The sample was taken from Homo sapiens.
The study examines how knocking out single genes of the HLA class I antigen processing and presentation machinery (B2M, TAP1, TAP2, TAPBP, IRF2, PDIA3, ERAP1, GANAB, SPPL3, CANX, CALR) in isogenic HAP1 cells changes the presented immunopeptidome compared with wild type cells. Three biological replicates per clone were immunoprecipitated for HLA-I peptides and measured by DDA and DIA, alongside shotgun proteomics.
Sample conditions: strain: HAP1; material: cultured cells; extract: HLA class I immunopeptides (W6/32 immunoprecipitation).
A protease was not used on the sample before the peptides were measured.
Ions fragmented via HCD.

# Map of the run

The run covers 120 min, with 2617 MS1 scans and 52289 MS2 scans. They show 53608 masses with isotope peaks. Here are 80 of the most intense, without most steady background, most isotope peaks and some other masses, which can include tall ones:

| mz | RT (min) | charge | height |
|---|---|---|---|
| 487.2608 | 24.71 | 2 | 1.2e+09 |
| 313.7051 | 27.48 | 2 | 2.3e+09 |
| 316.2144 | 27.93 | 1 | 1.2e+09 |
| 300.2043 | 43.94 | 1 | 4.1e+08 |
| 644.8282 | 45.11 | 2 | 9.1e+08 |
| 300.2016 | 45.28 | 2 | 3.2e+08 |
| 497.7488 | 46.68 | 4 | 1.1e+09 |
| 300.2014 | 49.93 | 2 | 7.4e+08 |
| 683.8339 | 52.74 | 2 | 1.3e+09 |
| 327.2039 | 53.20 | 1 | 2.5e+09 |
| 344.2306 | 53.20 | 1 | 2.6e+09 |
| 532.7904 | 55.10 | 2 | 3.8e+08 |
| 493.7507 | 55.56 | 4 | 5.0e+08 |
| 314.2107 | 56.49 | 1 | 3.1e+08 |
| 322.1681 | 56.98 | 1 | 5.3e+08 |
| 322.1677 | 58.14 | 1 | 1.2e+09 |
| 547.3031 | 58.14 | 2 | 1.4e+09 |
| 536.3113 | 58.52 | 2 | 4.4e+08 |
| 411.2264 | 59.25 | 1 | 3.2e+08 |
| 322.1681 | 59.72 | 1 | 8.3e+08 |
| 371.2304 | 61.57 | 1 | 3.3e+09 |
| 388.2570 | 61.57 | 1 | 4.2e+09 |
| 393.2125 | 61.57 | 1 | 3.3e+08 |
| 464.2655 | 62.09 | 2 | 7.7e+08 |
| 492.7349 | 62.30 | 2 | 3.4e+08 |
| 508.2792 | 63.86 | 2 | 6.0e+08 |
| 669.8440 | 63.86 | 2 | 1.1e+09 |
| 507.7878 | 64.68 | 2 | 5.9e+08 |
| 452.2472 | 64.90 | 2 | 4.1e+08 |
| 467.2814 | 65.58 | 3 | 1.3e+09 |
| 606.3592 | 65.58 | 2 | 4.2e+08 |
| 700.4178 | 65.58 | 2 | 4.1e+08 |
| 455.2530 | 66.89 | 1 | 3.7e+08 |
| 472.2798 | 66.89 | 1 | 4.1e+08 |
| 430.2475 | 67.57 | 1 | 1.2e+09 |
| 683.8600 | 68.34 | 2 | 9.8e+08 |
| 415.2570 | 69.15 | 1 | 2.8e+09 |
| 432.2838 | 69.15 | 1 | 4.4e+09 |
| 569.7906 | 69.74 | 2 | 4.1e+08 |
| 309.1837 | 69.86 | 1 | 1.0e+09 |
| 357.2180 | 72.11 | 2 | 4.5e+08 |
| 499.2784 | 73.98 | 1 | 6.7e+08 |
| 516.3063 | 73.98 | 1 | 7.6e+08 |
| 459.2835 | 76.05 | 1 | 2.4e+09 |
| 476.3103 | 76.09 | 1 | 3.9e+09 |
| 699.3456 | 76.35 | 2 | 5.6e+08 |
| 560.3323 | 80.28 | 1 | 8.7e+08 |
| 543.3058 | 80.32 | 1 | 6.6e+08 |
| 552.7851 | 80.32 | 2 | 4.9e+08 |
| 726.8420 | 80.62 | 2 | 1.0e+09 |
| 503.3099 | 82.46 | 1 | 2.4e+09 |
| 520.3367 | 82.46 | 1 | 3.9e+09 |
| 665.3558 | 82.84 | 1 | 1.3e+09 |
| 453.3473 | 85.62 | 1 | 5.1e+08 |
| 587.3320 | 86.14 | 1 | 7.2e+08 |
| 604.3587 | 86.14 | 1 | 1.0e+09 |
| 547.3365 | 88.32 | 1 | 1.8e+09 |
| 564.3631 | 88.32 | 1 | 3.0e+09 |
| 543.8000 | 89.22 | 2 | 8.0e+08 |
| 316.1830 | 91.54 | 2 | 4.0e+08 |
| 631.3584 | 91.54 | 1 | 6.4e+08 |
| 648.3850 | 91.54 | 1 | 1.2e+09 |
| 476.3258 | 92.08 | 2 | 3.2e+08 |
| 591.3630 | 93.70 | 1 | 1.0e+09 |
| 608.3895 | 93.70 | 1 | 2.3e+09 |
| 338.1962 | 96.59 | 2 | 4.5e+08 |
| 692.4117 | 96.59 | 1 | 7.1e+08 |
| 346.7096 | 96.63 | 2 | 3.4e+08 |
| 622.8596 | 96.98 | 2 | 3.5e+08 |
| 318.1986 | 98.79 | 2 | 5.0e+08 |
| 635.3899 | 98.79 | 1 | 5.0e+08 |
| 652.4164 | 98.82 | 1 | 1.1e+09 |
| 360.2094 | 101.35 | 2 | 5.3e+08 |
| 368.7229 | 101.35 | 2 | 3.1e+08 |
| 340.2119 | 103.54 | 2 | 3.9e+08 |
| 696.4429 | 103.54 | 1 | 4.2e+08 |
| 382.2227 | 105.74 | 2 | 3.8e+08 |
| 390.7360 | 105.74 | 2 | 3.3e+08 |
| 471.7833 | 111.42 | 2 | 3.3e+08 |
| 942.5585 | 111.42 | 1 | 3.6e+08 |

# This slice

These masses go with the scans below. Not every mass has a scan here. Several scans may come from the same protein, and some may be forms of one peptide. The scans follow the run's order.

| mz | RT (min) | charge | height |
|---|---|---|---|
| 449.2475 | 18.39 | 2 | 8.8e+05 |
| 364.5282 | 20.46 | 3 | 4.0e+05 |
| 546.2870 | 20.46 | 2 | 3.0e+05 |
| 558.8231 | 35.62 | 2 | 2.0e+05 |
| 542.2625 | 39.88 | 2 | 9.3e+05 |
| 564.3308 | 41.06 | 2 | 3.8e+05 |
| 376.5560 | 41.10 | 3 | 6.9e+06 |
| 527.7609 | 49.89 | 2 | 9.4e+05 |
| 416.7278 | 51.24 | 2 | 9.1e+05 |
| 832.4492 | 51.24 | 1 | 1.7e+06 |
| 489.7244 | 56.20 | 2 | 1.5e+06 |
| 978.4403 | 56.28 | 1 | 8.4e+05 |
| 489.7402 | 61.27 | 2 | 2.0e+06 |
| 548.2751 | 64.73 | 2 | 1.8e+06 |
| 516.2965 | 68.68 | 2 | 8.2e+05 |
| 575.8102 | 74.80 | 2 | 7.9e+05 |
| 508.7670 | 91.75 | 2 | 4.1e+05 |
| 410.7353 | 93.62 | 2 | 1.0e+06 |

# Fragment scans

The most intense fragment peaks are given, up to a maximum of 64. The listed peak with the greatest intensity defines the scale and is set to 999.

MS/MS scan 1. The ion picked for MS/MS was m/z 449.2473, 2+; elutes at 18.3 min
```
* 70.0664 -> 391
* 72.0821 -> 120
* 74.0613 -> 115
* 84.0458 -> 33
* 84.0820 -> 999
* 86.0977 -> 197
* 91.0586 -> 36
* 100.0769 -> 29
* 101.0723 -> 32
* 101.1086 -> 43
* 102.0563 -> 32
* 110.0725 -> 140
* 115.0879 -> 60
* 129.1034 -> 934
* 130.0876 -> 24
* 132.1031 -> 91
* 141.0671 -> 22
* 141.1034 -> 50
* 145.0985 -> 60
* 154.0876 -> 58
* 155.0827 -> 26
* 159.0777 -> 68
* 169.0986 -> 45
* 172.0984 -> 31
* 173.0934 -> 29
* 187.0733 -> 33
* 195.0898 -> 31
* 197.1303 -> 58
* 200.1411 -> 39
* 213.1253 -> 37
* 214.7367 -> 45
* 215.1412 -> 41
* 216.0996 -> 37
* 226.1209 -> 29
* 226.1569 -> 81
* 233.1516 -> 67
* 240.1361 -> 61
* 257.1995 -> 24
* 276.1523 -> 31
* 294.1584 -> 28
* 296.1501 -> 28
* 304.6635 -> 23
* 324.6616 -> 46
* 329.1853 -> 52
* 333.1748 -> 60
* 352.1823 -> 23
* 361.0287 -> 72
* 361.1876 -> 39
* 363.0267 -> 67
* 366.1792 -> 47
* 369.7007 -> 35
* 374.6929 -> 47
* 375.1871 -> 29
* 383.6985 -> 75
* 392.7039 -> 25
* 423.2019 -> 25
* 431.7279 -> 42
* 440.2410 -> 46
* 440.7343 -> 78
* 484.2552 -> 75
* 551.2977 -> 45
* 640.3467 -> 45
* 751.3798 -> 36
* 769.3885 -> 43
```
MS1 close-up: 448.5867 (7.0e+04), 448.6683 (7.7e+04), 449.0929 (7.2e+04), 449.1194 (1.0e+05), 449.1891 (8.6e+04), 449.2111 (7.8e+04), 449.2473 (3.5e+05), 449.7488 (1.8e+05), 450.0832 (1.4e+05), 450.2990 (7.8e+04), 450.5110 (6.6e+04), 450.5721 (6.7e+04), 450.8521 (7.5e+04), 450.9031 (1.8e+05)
Ion assignments:
mz,ion
132.1031,y1
640.3467,y7
769.3885,y8
383.6985,b8++
751.3798,y8-H2O
240.1361,b2-H2O
374.6929,b8-H2O++
375.1871,b8-NH3++
101.1086,a1
440.2410,parent-H2O++
440.7343,parent-NH3++
84.0458,immonium E-H2O
84.0820,immonium K-NH3
86.0977,immonium L/I
102.0563,immonium E
110.0725,immonium H
Assignment: KEGHGLGSL - good

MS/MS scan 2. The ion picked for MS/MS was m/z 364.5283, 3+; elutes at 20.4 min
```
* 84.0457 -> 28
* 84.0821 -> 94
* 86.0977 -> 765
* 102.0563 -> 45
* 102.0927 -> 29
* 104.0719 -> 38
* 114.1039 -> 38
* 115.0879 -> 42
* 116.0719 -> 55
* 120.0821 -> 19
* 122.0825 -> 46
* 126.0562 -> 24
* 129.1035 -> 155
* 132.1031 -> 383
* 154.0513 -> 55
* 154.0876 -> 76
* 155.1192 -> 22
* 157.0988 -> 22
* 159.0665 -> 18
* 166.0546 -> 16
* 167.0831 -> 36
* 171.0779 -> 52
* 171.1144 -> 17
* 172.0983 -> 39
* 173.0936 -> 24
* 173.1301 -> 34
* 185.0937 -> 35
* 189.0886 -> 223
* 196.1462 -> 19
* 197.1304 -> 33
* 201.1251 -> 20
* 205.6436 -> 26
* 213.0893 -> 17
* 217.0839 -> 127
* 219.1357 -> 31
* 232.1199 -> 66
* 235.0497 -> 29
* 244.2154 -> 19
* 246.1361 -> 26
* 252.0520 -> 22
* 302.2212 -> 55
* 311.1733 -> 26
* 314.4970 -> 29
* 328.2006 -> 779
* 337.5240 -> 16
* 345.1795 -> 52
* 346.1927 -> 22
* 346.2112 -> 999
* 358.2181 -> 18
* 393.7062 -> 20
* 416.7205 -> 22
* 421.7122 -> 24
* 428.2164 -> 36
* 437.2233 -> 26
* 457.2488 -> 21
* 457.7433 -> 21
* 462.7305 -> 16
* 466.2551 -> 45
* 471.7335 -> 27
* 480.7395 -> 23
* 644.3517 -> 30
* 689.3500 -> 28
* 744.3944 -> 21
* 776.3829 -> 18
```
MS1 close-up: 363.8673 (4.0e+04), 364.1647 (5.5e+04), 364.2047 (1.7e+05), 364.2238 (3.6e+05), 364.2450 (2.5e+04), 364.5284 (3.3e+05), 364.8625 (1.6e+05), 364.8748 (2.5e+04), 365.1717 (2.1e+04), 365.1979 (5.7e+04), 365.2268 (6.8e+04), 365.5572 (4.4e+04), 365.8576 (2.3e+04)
Ion assignments:
mz,ion
132.1031,y1
219.1357,y2
217.0839,b2
345.1795,b3
173.0936,b3++
689.3500,b6
393.7062,b7++
437.2233,b8++
480.7395,b9++
201.1251,y2-H2O
428.2164,b8-H2O++
471.7335,b9-H2O++
189.0886,a2
84.0457,immonium E-H2O
84.0821,immonium K-NH3
86.0977,immonium L/I
102.0563,immonium E
Assignment: SEKKTDPSSL - firm

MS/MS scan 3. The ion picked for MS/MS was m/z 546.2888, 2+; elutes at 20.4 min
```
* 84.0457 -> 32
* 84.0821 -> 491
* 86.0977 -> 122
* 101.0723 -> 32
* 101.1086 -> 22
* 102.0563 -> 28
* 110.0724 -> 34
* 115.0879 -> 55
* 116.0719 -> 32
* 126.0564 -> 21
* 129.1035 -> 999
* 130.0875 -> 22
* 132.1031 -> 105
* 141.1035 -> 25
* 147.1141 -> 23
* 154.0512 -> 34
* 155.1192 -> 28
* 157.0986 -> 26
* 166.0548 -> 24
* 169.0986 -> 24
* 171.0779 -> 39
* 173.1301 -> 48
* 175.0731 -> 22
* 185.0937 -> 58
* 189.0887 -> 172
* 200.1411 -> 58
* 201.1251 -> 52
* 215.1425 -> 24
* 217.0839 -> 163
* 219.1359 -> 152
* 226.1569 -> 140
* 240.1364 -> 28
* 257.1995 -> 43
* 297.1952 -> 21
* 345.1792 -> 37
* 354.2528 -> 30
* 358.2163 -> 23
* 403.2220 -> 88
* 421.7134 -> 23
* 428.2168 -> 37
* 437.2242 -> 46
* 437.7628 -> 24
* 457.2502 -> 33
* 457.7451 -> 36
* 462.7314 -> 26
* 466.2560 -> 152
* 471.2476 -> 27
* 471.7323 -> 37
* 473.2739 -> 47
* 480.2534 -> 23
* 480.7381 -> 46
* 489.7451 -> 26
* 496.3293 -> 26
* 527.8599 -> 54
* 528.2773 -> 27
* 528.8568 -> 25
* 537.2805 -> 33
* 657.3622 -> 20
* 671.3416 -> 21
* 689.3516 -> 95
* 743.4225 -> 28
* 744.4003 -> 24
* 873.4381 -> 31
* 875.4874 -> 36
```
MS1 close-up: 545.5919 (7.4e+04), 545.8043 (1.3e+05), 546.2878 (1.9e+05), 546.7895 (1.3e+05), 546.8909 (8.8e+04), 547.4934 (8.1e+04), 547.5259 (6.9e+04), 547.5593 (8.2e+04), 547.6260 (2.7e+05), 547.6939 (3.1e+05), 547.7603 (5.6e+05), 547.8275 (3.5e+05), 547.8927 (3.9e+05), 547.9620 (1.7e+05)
The same neutral mass as scan 2, in a different charge state and at about the same time. Shared peaks include scan 2's b2, b3, b6, b8++, b9++, y1 and y2.
Ion assignments:
mz,ion
132.1031,y1
219.1359,y2
403.2220,y4
875.4874,y8
217.0839,b2
345.1792,b3
473.2739,b4
689.3516,b6
873.4381,b8
437.2242,b8++
480.7381,b9++
201.1251,y2-H2O
671.3416,b6-H2O
428.2168,b8-H2O++
471.7323,b9-H2O++
189.0887,a2
537.2805,parent-H2O++
84.0457,immonium E-H2O
84.0821,immonium K-NH3
86.0977,immonium L/I
101.1086,immonium K
102.0563,immonium E
Assignment: SEKKTDPSSL - firm

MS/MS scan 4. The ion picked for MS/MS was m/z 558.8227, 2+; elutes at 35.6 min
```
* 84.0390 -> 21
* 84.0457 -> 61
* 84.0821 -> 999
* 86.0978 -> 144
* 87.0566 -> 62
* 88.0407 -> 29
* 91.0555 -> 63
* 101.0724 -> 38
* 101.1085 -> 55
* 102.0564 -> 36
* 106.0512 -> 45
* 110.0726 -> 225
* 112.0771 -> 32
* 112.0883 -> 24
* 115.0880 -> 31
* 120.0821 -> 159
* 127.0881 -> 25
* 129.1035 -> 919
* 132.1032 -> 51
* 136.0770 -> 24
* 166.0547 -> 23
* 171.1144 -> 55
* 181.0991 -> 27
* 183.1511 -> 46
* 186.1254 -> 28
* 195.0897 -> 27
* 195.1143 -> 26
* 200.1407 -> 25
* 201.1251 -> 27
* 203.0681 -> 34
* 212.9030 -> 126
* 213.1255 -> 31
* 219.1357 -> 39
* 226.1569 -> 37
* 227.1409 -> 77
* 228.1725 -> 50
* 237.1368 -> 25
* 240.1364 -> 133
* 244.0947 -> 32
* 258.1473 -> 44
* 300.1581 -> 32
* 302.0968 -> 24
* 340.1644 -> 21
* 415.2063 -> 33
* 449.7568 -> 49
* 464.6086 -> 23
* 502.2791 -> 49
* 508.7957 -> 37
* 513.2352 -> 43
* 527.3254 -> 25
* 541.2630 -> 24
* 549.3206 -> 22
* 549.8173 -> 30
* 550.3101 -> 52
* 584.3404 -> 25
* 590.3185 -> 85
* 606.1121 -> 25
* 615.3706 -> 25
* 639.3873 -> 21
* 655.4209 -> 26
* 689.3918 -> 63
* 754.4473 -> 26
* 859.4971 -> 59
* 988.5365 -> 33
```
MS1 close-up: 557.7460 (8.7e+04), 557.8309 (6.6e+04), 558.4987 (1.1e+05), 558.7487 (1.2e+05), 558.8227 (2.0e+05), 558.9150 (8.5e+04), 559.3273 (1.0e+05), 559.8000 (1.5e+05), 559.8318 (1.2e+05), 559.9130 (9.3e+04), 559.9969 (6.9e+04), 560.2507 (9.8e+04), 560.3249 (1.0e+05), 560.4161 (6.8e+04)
Ion assignments:
mz,ion
132.1032,y1
219.1357,y2
590.3185,y5
689.3918,y6
859.4971,y8
988.5365,y9
258.1473,b2
527.3254,b5
655.4209,b6
449.7568,b8++
201.1251,y2-H2O
240.1364,b2-H2O
101.1085,a1
549.8173,parent-H2O++
550.3101,parent-NH3++
84.0457,immonium E-H2O
84.0821,immonium K-NH3
86.0978,immonium L/I
88.0407,immonium D
101.0724,immonium Q
102.0564,immonium E
Assignment: KEGIVKQDSL - firm

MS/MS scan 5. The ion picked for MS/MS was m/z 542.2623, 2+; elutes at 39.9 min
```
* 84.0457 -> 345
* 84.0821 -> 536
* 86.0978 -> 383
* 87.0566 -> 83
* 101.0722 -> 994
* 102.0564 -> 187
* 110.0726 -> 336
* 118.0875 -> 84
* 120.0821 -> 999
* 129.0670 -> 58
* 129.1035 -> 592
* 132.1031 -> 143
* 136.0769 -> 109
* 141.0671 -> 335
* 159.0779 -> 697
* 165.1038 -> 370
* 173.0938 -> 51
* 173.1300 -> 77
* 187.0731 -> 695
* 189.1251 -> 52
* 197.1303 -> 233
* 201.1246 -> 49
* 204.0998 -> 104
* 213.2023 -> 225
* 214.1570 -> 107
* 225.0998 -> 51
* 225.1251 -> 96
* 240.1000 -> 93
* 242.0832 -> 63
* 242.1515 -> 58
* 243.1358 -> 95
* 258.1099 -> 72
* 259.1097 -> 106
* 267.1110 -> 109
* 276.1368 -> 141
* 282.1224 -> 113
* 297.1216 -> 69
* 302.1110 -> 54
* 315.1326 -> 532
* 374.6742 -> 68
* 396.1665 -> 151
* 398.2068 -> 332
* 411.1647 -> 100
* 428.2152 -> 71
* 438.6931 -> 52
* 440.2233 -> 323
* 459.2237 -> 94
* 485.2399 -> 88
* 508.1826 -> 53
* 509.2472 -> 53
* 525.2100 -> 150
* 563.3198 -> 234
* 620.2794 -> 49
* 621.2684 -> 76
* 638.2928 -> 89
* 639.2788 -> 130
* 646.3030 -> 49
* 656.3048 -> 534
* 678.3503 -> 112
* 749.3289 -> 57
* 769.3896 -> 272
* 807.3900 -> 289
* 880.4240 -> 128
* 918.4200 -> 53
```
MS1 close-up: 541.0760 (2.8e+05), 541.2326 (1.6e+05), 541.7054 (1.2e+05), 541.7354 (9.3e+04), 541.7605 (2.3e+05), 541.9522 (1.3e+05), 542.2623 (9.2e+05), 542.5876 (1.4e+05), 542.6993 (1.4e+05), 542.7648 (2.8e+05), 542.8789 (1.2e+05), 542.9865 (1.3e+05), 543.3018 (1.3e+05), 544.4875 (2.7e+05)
Ion assignments:
mz,ion
132.1031,y1
398.2068,y3
485.2399,y4
656.3048,y6
769.3896,y7
187.0731,b2
315.1326,b3
428.2152,b4
243.1358,y2-H2O
638.2928,y6-H2O
639.2788,y6-NH3
880.4240,y8-NH3
440.2233,y8-H2O++
297.1216,b3-H2O
159.0779,a2
259.1097,internal NGS
282.1224,internal GSH
396.1665,internal NGSH
411.1647,internal GSHE
84.0457,immonium E-H2O
86.0978,immonium L/I
87.0566,immonium N
101.0722,immonium Q
102.0564,immonium E
110.0726,immonium H
Assignment: GEQLNGSHEL - firm

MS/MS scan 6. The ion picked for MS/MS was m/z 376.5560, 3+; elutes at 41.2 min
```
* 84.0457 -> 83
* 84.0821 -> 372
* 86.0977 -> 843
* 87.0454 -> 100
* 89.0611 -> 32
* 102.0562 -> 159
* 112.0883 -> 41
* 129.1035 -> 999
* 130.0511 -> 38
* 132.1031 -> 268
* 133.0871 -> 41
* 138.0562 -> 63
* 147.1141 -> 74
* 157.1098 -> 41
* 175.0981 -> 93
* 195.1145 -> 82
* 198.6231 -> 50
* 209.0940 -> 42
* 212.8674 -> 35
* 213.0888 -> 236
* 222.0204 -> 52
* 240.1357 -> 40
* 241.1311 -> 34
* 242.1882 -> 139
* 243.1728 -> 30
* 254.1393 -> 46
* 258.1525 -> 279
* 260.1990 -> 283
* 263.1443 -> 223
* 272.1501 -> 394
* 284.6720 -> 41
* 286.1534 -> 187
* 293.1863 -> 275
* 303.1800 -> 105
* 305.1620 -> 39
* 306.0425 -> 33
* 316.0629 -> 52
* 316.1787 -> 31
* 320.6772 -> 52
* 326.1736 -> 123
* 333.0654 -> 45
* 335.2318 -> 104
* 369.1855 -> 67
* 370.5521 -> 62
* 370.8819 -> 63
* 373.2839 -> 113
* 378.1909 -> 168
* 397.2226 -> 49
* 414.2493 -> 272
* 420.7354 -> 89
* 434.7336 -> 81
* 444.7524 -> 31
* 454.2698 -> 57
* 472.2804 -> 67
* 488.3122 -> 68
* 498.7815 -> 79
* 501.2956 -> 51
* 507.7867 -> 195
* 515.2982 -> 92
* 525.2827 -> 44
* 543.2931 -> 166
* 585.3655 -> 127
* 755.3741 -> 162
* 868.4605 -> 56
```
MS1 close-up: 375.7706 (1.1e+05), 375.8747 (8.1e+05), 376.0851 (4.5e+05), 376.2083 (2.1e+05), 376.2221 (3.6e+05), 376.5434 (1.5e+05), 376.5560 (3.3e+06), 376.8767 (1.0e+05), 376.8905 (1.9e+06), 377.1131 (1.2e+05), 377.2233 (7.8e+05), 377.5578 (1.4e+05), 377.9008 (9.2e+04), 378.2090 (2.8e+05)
Ion assignments:
mz,ion
132.1031,y1
260.1990,y2
373.2839,y3
488.3122,y4
585.3655,y5
293.1863,y5++
286.1534,b2
414.2493,b3
543.2931,b4
272.1501,b4++
320.6772,b5++
755.3741,b6
378.1909,b6++
868.4605,b7
434.7336,b7++
498.7815,b8++
242.1882,y2-H2O
243.1728,y2-NH3
284.6720,y5-NH3++
397.2226,b3-NH3
198.6231,b3-H2O++
525.2827,b4-H2O
263.1443,b4-H2O++
369.1855,b6-H2O++
515.2982,a4
370.5521,parent-H2O+++
370.8819,parent-NH3+++
213.0888,internal PD
326.1736,internal PDL
454.2698,internal PDLK
84.0457,immonium E-H2O
84.0821,immonium K-NH3
86.0977,immonium L/I
102.0562,immonium E
112.0883,immonium R-NH3
Assignment: REKEPDLKL - firm

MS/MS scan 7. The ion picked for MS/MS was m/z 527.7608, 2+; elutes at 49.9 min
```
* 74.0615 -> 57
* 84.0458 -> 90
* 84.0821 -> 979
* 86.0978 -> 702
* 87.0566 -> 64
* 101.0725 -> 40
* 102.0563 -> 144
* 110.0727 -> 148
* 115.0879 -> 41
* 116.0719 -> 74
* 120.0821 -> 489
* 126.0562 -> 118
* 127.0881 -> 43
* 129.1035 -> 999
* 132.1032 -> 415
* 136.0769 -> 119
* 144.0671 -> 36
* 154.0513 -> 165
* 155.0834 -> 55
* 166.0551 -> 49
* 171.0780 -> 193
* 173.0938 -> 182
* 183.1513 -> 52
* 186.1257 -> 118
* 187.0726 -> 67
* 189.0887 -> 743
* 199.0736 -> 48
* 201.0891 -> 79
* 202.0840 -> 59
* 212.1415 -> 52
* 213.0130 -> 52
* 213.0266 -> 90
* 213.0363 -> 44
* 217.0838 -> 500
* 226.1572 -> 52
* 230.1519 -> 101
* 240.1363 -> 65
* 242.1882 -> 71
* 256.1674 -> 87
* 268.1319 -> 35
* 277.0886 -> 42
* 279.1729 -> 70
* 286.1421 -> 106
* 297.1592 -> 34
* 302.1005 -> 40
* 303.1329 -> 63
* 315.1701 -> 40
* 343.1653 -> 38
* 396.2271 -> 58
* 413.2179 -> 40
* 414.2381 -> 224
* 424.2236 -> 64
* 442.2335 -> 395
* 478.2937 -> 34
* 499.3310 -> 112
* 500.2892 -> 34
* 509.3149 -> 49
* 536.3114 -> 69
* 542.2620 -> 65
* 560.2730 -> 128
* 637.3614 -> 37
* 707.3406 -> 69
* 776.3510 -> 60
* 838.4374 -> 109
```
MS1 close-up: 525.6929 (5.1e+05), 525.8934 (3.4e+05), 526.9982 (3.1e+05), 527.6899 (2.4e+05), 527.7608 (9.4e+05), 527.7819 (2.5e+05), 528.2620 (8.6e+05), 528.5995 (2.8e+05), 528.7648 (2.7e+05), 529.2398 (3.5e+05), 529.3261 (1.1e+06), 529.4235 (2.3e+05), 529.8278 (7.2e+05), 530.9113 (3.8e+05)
Ion assignments:
mz,ion
132.1032,y1
279.1729,y2
536.3114,y4
637.3614,y5
838.4374,y7
217.0838,b2
776.3510,b7
199.0736,b2-H2O
189.0887,a2
303.1329,internal SNT
74.0615,immonium T
84.0458,immonium E-H2O
84.0821,immonium K-NH3
86.0978,immonium L/I
87.0566,immonium N
102.0563,immonium E
120.0821,immonium F
Assignment: SESNTKEFL - firm

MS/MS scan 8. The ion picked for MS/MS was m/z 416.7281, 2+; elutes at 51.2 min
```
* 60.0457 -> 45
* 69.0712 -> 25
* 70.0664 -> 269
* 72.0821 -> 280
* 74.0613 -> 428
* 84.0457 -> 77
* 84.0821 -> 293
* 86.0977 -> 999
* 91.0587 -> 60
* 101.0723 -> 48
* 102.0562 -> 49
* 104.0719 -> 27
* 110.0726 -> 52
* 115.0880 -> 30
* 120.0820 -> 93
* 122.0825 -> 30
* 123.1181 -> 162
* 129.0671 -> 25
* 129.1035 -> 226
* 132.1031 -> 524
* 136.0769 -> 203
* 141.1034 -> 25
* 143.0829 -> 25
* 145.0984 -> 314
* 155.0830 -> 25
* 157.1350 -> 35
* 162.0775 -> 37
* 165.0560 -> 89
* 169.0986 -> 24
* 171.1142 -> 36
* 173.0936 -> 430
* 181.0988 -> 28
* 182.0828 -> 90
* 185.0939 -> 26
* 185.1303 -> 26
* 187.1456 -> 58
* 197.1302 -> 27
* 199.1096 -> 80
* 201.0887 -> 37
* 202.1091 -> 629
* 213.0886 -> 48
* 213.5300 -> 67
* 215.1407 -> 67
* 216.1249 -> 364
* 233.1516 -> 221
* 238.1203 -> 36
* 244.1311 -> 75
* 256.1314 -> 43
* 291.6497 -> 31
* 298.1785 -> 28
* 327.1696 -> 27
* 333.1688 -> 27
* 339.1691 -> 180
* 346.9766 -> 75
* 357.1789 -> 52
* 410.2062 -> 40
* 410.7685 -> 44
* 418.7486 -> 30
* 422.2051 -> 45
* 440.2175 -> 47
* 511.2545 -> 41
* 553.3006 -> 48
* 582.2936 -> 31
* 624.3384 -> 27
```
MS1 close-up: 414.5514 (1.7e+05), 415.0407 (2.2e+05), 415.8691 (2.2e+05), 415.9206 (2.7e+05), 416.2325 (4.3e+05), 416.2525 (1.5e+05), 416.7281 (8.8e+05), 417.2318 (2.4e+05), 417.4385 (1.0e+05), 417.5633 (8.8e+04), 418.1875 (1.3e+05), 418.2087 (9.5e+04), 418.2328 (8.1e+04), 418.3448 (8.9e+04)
Ion assignments:
mz,ion
132.1031,y1
233.1516,y2
173.0936,b2
244.1311,b3
215.1407,y2-H2O
155.0830,b2-H2O
582.2936,b7-H2O
74.0613,a1
145.0984,a2
115.0880,internal AA-CO
141.1034,internal AP-CO
143.0829,internal AA
169.0986,internal AP
171.1142,internal PT-CO
181.0988,internal PT-H2O
199.1096,internal PT
238.1203,internal PTG-H2O
256.1314,internal PTG
327.1696,internal APTG
357.1789,internal PTGT
70.0664,immonium P
86.0977,immonium L/I
Assignment: TAAPTGTTI - firm

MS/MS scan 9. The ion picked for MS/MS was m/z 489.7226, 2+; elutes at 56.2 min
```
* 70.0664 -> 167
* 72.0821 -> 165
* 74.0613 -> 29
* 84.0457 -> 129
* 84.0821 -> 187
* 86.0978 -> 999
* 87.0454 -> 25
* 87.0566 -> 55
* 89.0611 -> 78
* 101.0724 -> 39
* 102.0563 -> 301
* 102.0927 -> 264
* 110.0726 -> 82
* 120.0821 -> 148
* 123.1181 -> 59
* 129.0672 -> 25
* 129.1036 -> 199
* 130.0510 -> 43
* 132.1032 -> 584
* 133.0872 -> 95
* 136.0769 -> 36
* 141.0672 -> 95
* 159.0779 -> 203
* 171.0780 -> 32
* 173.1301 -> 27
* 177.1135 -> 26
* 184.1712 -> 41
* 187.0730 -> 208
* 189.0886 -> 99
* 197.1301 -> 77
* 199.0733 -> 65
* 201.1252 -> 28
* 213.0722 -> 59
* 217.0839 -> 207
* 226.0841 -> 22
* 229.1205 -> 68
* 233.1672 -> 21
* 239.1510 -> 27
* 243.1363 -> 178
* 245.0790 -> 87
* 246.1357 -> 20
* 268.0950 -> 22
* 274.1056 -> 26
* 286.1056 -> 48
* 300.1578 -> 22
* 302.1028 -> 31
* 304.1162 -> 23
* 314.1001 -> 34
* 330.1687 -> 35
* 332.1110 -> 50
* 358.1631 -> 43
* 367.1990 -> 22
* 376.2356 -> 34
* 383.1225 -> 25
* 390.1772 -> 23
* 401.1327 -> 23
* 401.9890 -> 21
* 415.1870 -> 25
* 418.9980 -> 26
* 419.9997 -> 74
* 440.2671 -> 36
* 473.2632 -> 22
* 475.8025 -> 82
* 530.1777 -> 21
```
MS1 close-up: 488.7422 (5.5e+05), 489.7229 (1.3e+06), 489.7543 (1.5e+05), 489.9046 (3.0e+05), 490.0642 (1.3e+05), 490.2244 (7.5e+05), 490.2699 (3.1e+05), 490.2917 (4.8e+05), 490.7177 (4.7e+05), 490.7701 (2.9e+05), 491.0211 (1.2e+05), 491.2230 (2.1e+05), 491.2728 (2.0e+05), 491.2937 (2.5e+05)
Ion assignments:
mz,ion
132.1032,y1
187.0730,b2
300.1578,b3
415.1870,b4
243.1363,y2-H2O
330.1687,y3-H2O
159.0779,a2
286.1056,internal ESS-H2O
304.1162,internal ESS
314.1001,internal DES-H2O
332.1110,internal DES
358.1631,internal EID
84.0457,immonium E-H2O
86.0978,immonium L/I
102.0563,immonium E
Assignment: GEIDESSEL - firm

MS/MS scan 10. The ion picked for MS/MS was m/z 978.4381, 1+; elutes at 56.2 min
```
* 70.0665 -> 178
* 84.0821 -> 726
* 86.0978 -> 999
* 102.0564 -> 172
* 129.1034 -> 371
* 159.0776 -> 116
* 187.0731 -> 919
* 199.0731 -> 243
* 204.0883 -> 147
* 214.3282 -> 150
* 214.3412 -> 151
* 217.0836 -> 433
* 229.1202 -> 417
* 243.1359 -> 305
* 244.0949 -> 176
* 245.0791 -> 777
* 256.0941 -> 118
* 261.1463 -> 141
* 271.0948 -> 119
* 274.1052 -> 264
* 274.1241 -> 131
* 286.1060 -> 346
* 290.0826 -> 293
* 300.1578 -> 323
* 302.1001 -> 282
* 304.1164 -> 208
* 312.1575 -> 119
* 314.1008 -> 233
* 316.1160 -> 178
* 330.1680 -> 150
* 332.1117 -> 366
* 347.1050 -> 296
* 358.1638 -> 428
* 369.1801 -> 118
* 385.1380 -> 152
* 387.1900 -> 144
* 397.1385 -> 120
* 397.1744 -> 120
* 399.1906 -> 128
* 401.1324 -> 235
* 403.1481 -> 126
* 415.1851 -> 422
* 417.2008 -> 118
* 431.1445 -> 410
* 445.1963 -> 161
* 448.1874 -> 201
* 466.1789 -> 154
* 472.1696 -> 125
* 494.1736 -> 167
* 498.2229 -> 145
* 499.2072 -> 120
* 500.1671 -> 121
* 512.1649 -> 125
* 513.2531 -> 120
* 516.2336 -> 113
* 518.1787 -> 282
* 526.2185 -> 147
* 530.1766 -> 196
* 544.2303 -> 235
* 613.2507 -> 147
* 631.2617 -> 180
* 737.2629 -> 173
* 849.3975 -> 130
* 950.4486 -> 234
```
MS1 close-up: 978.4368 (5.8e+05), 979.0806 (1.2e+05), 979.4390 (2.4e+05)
Same neutral mass as scan 9, in a different charge state and at about the same time. Shared peaks include scan 9's b2, b3 and b4.
Ion assignments:
mz,ion
261.1463,y2
187.0731,b2
300.1578,b3
415.1851,b4
544.2303,b5
631.2617,b6
243.1359,y2-H2O
330.1680,y3-H2O
417.2008,y4-H2O
397.1744,b4-H2O
526.2185,b5-H2O
613.2507,b6-H2O
159.0776,a2
387.1900,a4
516.2336,a5
286.1060,internal ESS-H2O
304.1164,internal ESS
314.1008,internal DES-H2O
332.1117,internal DES
358.1638,internal EID
445.1963,internal IDES
86.0978,immonium L/I
102.0564,immonium E
Assignment: GEIDESSEL - firm

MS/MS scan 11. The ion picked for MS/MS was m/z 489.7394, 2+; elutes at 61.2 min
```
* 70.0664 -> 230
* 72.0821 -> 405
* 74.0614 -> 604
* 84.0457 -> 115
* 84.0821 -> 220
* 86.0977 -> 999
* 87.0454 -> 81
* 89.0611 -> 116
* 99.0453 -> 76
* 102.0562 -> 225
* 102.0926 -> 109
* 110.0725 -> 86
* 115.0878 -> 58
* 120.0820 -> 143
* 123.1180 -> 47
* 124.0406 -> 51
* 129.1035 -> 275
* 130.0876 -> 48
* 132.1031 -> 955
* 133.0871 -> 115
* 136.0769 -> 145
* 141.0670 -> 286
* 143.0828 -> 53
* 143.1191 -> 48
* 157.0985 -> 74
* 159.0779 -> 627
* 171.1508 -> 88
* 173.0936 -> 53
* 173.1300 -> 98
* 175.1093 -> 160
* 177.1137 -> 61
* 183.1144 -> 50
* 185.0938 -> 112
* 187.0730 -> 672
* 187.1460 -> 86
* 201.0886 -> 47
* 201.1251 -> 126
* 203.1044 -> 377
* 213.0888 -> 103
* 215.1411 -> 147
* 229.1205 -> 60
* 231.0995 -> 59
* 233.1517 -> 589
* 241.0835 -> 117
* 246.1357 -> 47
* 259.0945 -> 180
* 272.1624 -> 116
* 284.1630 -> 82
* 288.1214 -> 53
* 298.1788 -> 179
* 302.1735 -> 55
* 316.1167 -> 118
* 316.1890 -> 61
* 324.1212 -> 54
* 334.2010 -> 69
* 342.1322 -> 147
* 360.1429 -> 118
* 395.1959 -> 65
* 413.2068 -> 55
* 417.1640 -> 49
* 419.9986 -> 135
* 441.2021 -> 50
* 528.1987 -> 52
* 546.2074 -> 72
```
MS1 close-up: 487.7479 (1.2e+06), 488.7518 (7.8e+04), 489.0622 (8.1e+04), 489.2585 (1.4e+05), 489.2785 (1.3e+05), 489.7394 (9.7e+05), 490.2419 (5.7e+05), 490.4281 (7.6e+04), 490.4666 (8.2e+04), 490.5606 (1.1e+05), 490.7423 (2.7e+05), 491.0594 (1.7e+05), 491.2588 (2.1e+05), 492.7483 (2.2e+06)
Ion assignments:
mz,ion
132.1031,y1
233.1517,y2
334.2010,y3
187.0730,b2
316.1167,b3
546.2074,b5
215.1411,y2-H2O
316.1890,y3-H2O
528.1987,b5-H2O
159.0779,a2
288.1214,a3
173.1300,internal TV-CO
175.1093,internal TT-CO
183.1144,internal TV-H2O
185.0938,internal TT-H2O
201.1251,internal TV
203.1044,internal TT
213.0888,internal ET-H2O
231.0995,internal ET
241.0835,internal EE-H2O
259.0945,internal EE
284.1630,internal TVT-H2O
302.1735,internal TVT
342.1322,internal EET-H2O
360.1429,internal EET
72.0821,immonium V
74.0614,immonium T
84.0457,immonium E-H2O
86.0977,immonium L/I
102.0562,immonium E
Assignment: GEEETVTTL - firm

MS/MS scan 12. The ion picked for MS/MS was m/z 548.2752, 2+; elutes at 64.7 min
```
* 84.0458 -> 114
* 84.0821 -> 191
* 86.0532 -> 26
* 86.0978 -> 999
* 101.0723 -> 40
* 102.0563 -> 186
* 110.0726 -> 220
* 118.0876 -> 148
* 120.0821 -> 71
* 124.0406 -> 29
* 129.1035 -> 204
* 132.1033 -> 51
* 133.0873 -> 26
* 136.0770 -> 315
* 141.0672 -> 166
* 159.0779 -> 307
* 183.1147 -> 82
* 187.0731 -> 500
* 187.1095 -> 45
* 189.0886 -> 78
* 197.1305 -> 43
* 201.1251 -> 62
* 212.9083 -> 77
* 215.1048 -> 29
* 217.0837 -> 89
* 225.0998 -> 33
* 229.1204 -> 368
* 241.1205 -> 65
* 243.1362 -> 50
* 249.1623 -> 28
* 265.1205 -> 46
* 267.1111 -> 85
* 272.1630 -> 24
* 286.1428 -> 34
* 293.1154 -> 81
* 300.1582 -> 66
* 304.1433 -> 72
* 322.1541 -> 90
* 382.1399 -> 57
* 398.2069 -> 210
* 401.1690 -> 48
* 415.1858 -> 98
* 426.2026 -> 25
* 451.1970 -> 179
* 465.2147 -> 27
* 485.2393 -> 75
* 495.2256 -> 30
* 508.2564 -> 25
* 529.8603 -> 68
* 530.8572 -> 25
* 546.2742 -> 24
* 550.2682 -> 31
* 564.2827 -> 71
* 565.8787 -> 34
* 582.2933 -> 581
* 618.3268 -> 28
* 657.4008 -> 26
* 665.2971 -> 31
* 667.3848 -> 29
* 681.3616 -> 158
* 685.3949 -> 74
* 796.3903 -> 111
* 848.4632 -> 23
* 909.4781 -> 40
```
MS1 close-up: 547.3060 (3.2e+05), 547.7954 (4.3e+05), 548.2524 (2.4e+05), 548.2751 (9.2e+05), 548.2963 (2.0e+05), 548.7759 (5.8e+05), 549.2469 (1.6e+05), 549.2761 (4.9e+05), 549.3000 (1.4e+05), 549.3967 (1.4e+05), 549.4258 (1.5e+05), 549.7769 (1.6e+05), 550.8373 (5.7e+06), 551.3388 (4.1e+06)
Ion assignments:
mz,ion
132.1033,y1
398.2069,y3
485.2393,y4
582.2933,y5
681.3616,y6
796.3903,y7
909.4781,y8
187.0731,b2
300.1582,b3
415.1858,b4
243.1362,y2-H2O
564.2827,y5-H2O
159.0779,a2
272.1630,a3
187.1095,internal DV-CO
197.1305,internal VP
201.1251,internal ID-CO
215.1048,internal DV
225.0998,internal SH
229.1204,internal ID
267.1111,internal HE
304.1433,internal PSH-H2O
322.1541,internal PSH
451.1970,internal PSHE
84.0458,immonium E-H2O
86.0978,immonium L/I
102.0563,immonium E
110.0726,immonium H
Assignment: GEIDVPSHEL - firm

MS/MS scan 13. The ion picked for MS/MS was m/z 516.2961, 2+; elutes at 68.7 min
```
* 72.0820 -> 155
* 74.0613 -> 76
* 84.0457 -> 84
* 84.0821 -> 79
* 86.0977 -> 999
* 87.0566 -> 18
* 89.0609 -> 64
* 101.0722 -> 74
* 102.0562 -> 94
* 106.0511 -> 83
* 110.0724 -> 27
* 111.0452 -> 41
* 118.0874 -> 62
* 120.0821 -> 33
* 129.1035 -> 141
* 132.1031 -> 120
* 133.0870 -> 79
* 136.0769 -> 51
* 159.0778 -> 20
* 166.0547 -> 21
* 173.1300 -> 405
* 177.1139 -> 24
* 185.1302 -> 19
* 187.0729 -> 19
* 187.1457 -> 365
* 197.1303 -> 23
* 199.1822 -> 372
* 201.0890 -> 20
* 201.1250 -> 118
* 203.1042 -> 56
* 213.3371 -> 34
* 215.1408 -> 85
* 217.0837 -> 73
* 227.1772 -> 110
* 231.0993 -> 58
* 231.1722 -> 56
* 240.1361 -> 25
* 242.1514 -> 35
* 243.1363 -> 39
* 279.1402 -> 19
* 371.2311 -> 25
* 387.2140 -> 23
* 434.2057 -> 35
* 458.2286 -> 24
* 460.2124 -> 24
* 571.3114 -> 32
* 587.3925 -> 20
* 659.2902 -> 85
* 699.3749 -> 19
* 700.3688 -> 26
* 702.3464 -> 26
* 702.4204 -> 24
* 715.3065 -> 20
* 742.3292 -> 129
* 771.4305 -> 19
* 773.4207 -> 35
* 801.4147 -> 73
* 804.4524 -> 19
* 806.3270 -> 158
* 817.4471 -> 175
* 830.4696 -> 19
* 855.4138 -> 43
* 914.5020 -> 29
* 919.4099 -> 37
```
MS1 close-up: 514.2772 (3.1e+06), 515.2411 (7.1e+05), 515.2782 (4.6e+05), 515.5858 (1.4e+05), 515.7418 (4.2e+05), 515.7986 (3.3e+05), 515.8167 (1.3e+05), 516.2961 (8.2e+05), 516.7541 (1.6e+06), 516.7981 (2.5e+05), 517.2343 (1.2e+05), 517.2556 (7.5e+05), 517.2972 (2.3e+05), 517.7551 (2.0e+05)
Ion assignments:
mz,ion
118.0874,y1
231.1722,y2
587.3925,y5
702.4204,y6
817.4471,y7
215.1408,b2
702.3464,b6
801.4147,b7
914.5020,b8
197.1303,b2-H2O
74.0613,a1
187.1457,a2
773.4207,a7
173.1300,internal TV-CO
201.1250,internal TV
72.0820,immonium V
86.0977,immonium L/I
Assignment: TLDDRTVLV - firm

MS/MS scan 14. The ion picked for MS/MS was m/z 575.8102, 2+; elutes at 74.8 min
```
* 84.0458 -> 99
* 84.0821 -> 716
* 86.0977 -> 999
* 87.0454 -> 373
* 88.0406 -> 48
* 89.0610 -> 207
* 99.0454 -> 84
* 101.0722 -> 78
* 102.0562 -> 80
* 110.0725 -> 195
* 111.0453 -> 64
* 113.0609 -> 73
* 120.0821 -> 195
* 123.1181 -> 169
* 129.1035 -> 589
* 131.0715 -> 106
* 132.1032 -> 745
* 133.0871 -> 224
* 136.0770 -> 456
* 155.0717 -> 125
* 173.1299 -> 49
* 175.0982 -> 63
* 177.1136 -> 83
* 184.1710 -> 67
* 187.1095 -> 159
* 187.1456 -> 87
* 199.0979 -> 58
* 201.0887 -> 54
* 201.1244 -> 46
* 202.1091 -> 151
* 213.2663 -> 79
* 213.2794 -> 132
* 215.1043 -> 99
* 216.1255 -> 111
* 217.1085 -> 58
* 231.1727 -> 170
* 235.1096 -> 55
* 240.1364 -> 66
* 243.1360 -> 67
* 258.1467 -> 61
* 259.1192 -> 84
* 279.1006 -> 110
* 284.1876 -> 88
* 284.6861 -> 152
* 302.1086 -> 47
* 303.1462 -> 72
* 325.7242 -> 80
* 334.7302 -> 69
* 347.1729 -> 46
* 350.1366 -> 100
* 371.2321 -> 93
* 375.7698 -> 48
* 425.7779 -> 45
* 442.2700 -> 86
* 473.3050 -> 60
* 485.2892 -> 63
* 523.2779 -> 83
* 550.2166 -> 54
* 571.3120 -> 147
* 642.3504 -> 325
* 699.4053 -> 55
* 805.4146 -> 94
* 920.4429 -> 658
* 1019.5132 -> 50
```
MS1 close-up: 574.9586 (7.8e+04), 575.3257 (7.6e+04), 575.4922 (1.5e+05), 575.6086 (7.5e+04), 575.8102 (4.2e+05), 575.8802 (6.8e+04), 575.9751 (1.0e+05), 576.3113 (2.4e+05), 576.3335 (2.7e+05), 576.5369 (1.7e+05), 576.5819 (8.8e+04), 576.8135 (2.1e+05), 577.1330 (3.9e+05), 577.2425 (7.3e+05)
Ion assignments:
mz,ion
132.1032,y1
231.1727,y2
258.1467,b2
371.2321,b3
442.2700,b4
571.3120,b5
642.3504,b6
805.4146,b7
920.4429,b8
1019.5132,b9
240.1364,b2-H2O
350.1366,internal AYD
84.0458,immonium E-H2O
84.0821,immonium K-NH3
86.0977,immonium L/I
88.0406,immonium D
102.0562,immonium E
136.0770,immonium Y
Assignment: KEIAEAYDVL - firm

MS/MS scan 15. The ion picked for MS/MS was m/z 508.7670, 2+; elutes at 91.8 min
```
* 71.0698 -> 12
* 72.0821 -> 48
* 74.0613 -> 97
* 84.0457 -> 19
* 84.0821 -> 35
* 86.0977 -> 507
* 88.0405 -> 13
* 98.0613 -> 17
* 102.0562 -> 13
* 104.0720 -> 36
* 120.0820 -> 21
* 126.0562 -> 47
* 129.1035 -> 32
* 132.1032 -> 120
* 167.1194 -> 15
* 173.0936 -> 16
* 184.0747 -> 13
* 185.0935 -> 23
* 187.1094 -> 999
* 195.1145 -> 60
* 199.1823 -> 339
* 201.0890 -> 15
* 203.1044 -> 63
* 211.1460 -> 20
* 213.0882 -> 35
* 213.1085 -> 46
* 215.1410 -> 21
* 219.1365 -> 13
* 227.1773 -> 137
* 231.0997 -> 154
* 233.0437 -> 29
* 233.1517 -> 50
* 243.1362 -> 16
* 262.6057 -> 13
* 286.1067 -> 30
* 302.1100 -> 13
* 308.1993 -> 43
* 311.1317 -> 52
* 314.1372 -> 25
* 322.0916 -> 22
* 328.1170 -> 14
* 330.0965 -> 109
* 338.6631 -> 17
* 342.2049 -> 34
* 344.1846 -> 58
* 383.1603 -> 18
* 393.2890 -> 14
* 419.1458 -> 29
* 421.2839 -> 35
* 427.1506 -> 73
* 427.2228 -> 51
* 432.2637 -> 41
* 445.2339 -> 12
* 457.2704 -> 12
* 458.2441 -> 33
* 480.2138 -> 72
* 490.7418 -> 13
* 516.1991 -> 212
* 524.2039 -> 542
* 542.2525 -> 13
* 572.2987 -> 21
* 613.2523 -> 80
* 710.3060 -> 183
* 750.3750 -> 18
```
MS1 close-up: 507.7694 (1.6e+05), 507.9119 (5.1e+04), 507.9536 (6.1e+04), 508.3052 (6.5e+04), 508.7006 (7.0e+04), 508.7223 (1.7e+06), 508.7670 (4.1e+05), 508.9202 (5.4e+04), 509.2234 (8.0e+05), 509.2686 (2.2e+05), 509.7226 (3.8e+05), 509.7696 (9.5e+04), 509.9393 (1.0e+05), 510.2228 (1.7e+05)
Ion assignments:
mz,ion
132.1032,y1
233.1517,y2
445.2339,y4
231.0997,b2
344.1846,b3
457.2704,b4
572.2987,b5
215.1410,y2-H2O
427.2228,y4-H2O
542.2525,y5-H2O
213.0882,b2-H2O
74.0613,a1
203.1044,a2
314.1372,internal PDT
328.1170,internal DPD
342.2049,internal ILD
84.0457,immonium E-H2O
86.0977,immonium L/I
88.0405,immonium D
102.0562,immonium E
Assignment: TEILDPDTL - firm

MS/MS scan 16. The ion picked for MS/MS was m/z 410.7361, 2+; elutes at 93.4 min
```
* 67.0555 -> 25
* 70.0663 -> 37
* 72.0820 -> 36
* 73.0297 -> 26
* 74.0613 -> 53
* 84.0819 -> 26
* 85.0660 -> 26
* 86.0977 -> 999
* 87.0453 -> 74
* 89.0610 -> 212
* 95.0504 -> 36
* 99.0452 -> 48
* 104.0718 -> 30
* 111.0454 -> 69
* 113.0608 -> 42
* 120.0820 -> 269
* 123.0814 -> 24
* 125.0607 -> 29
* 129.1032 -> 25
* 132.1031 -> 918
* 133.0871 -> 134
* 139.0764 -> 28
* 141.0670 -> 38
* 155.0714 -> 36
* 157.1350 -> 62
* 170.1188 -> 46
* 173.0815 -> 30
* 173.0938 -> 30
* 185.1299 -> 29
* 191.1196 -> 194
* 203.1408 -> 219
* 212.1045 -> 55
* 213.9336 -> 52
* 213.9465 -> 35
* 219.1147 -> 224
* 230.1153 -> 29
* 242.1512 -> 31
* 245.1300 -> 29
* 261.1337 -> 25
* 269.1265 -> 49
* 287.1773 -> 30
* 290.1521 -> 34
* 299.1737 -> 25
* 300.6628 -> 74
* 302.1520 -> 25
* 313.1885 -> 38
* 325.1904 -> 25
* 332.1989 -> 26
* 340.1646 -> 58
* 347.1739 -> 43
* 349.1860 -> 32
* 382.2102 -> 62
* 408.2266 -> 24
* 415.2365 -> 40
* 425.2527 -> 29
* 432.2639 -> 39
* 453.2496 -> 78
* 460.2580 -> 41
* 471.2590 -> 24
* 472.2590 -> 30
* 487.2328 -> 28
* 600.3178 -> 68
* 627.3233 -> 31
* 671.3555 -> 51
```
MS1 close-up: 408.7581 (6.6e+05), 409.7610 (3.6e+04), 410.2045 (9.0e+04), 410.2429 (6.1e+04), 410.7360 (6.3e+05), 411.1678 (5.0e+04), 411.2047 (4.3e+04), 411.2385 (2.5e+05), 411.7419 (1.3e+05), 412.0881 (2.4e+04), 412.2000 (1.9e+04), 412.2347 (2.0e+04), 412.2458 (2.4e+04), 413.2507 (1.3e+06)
Ion assignments:
mz,ion
132.1031,y1
203.1408,y2
219.1147,b2
332.1989,b3
460.2580,b5
185.1299,y2-H2O
471.2590,y6-H2O
600.3178,b7-H2O
671.3555,b8-H2O
191.1196,a2
432.2639,a5
173.0938,internal TA
212.1045,internal AGT-H2O
230.1153,internal AGT
242.1512,internal ALG
299.1737,internal LGAG
313.1885,internal ALGA
74.0613,immonium T
86.0977,immonium L/I
120.0820,immonium F
Assignment: FALGAGTAL - fair; alternatively AFAAVSAAI - speculative

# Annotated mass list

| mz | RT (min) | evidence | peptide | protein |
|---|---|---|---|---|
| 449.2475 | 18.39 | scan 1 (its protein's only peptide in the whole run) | KEGHGLGSL | SUGP2 (rests on one peptide) |
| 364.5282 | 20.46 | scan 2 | SEKKTDPSSL | NUP50 |
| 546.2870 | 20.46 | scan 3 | SEKKTDPSSL | NUP50 |
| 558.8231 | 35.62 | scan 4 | KEGIVKQDSL | SUPT16H |
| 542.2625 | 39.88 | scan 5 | GEQLNGSHEL | NUP98 |
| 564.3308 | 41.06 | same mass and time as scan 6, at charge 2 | REKEPDLKL | CABIN1 |
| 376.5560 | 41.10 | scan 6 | REKEPDLKL | CABIN1 |
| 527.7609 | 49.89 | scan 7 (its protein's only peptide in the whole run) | SESNTKEFL | ATG2B (rests on one peptide) |
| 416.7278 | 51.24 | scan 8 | TAAPTGTTI | NUP98 |
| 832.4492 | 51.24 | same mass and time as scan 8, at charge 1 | TAAPTGTTI | NUP98 |
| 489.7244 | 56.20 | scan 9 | GEIDESSEL | PKN2 |
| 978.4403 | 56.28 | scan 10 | GEIDESSEL | PKN2 |
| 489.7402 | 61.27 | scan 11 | GEEETVTTL | ERBIN |
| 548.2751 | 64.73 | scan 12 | GEIDVPSHEL | PHF3 |
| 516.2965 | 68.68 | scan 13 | TLDDRTVLV | MED13L |
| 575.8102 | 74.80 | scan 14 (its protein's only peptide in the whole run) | KEIAEAYDVL | DNAJB1 (or a close relative) (rests on one peptide) |
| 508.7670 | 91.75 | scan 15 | TEILDPDTL | PHF3 |
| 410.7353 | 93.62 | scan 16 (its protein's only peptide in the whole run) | FALGAGTAL (uncertain) | COQ7, if the peptide is right (rests on one peptide) |

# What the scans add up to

- Scans 5 and 8: 2 peptides of Nuclear pore complex protein Nup98-Nup96 (NUP98, P52948). These scans cover residues 154-162 and 1157-1166 of its 1817 residues.
- Scans 12 and 15: 2 peptides of PHD finger protein 3 (PHF3, Q92576). These scans cover residues 244-253 and 777-785 of its 2039 residues.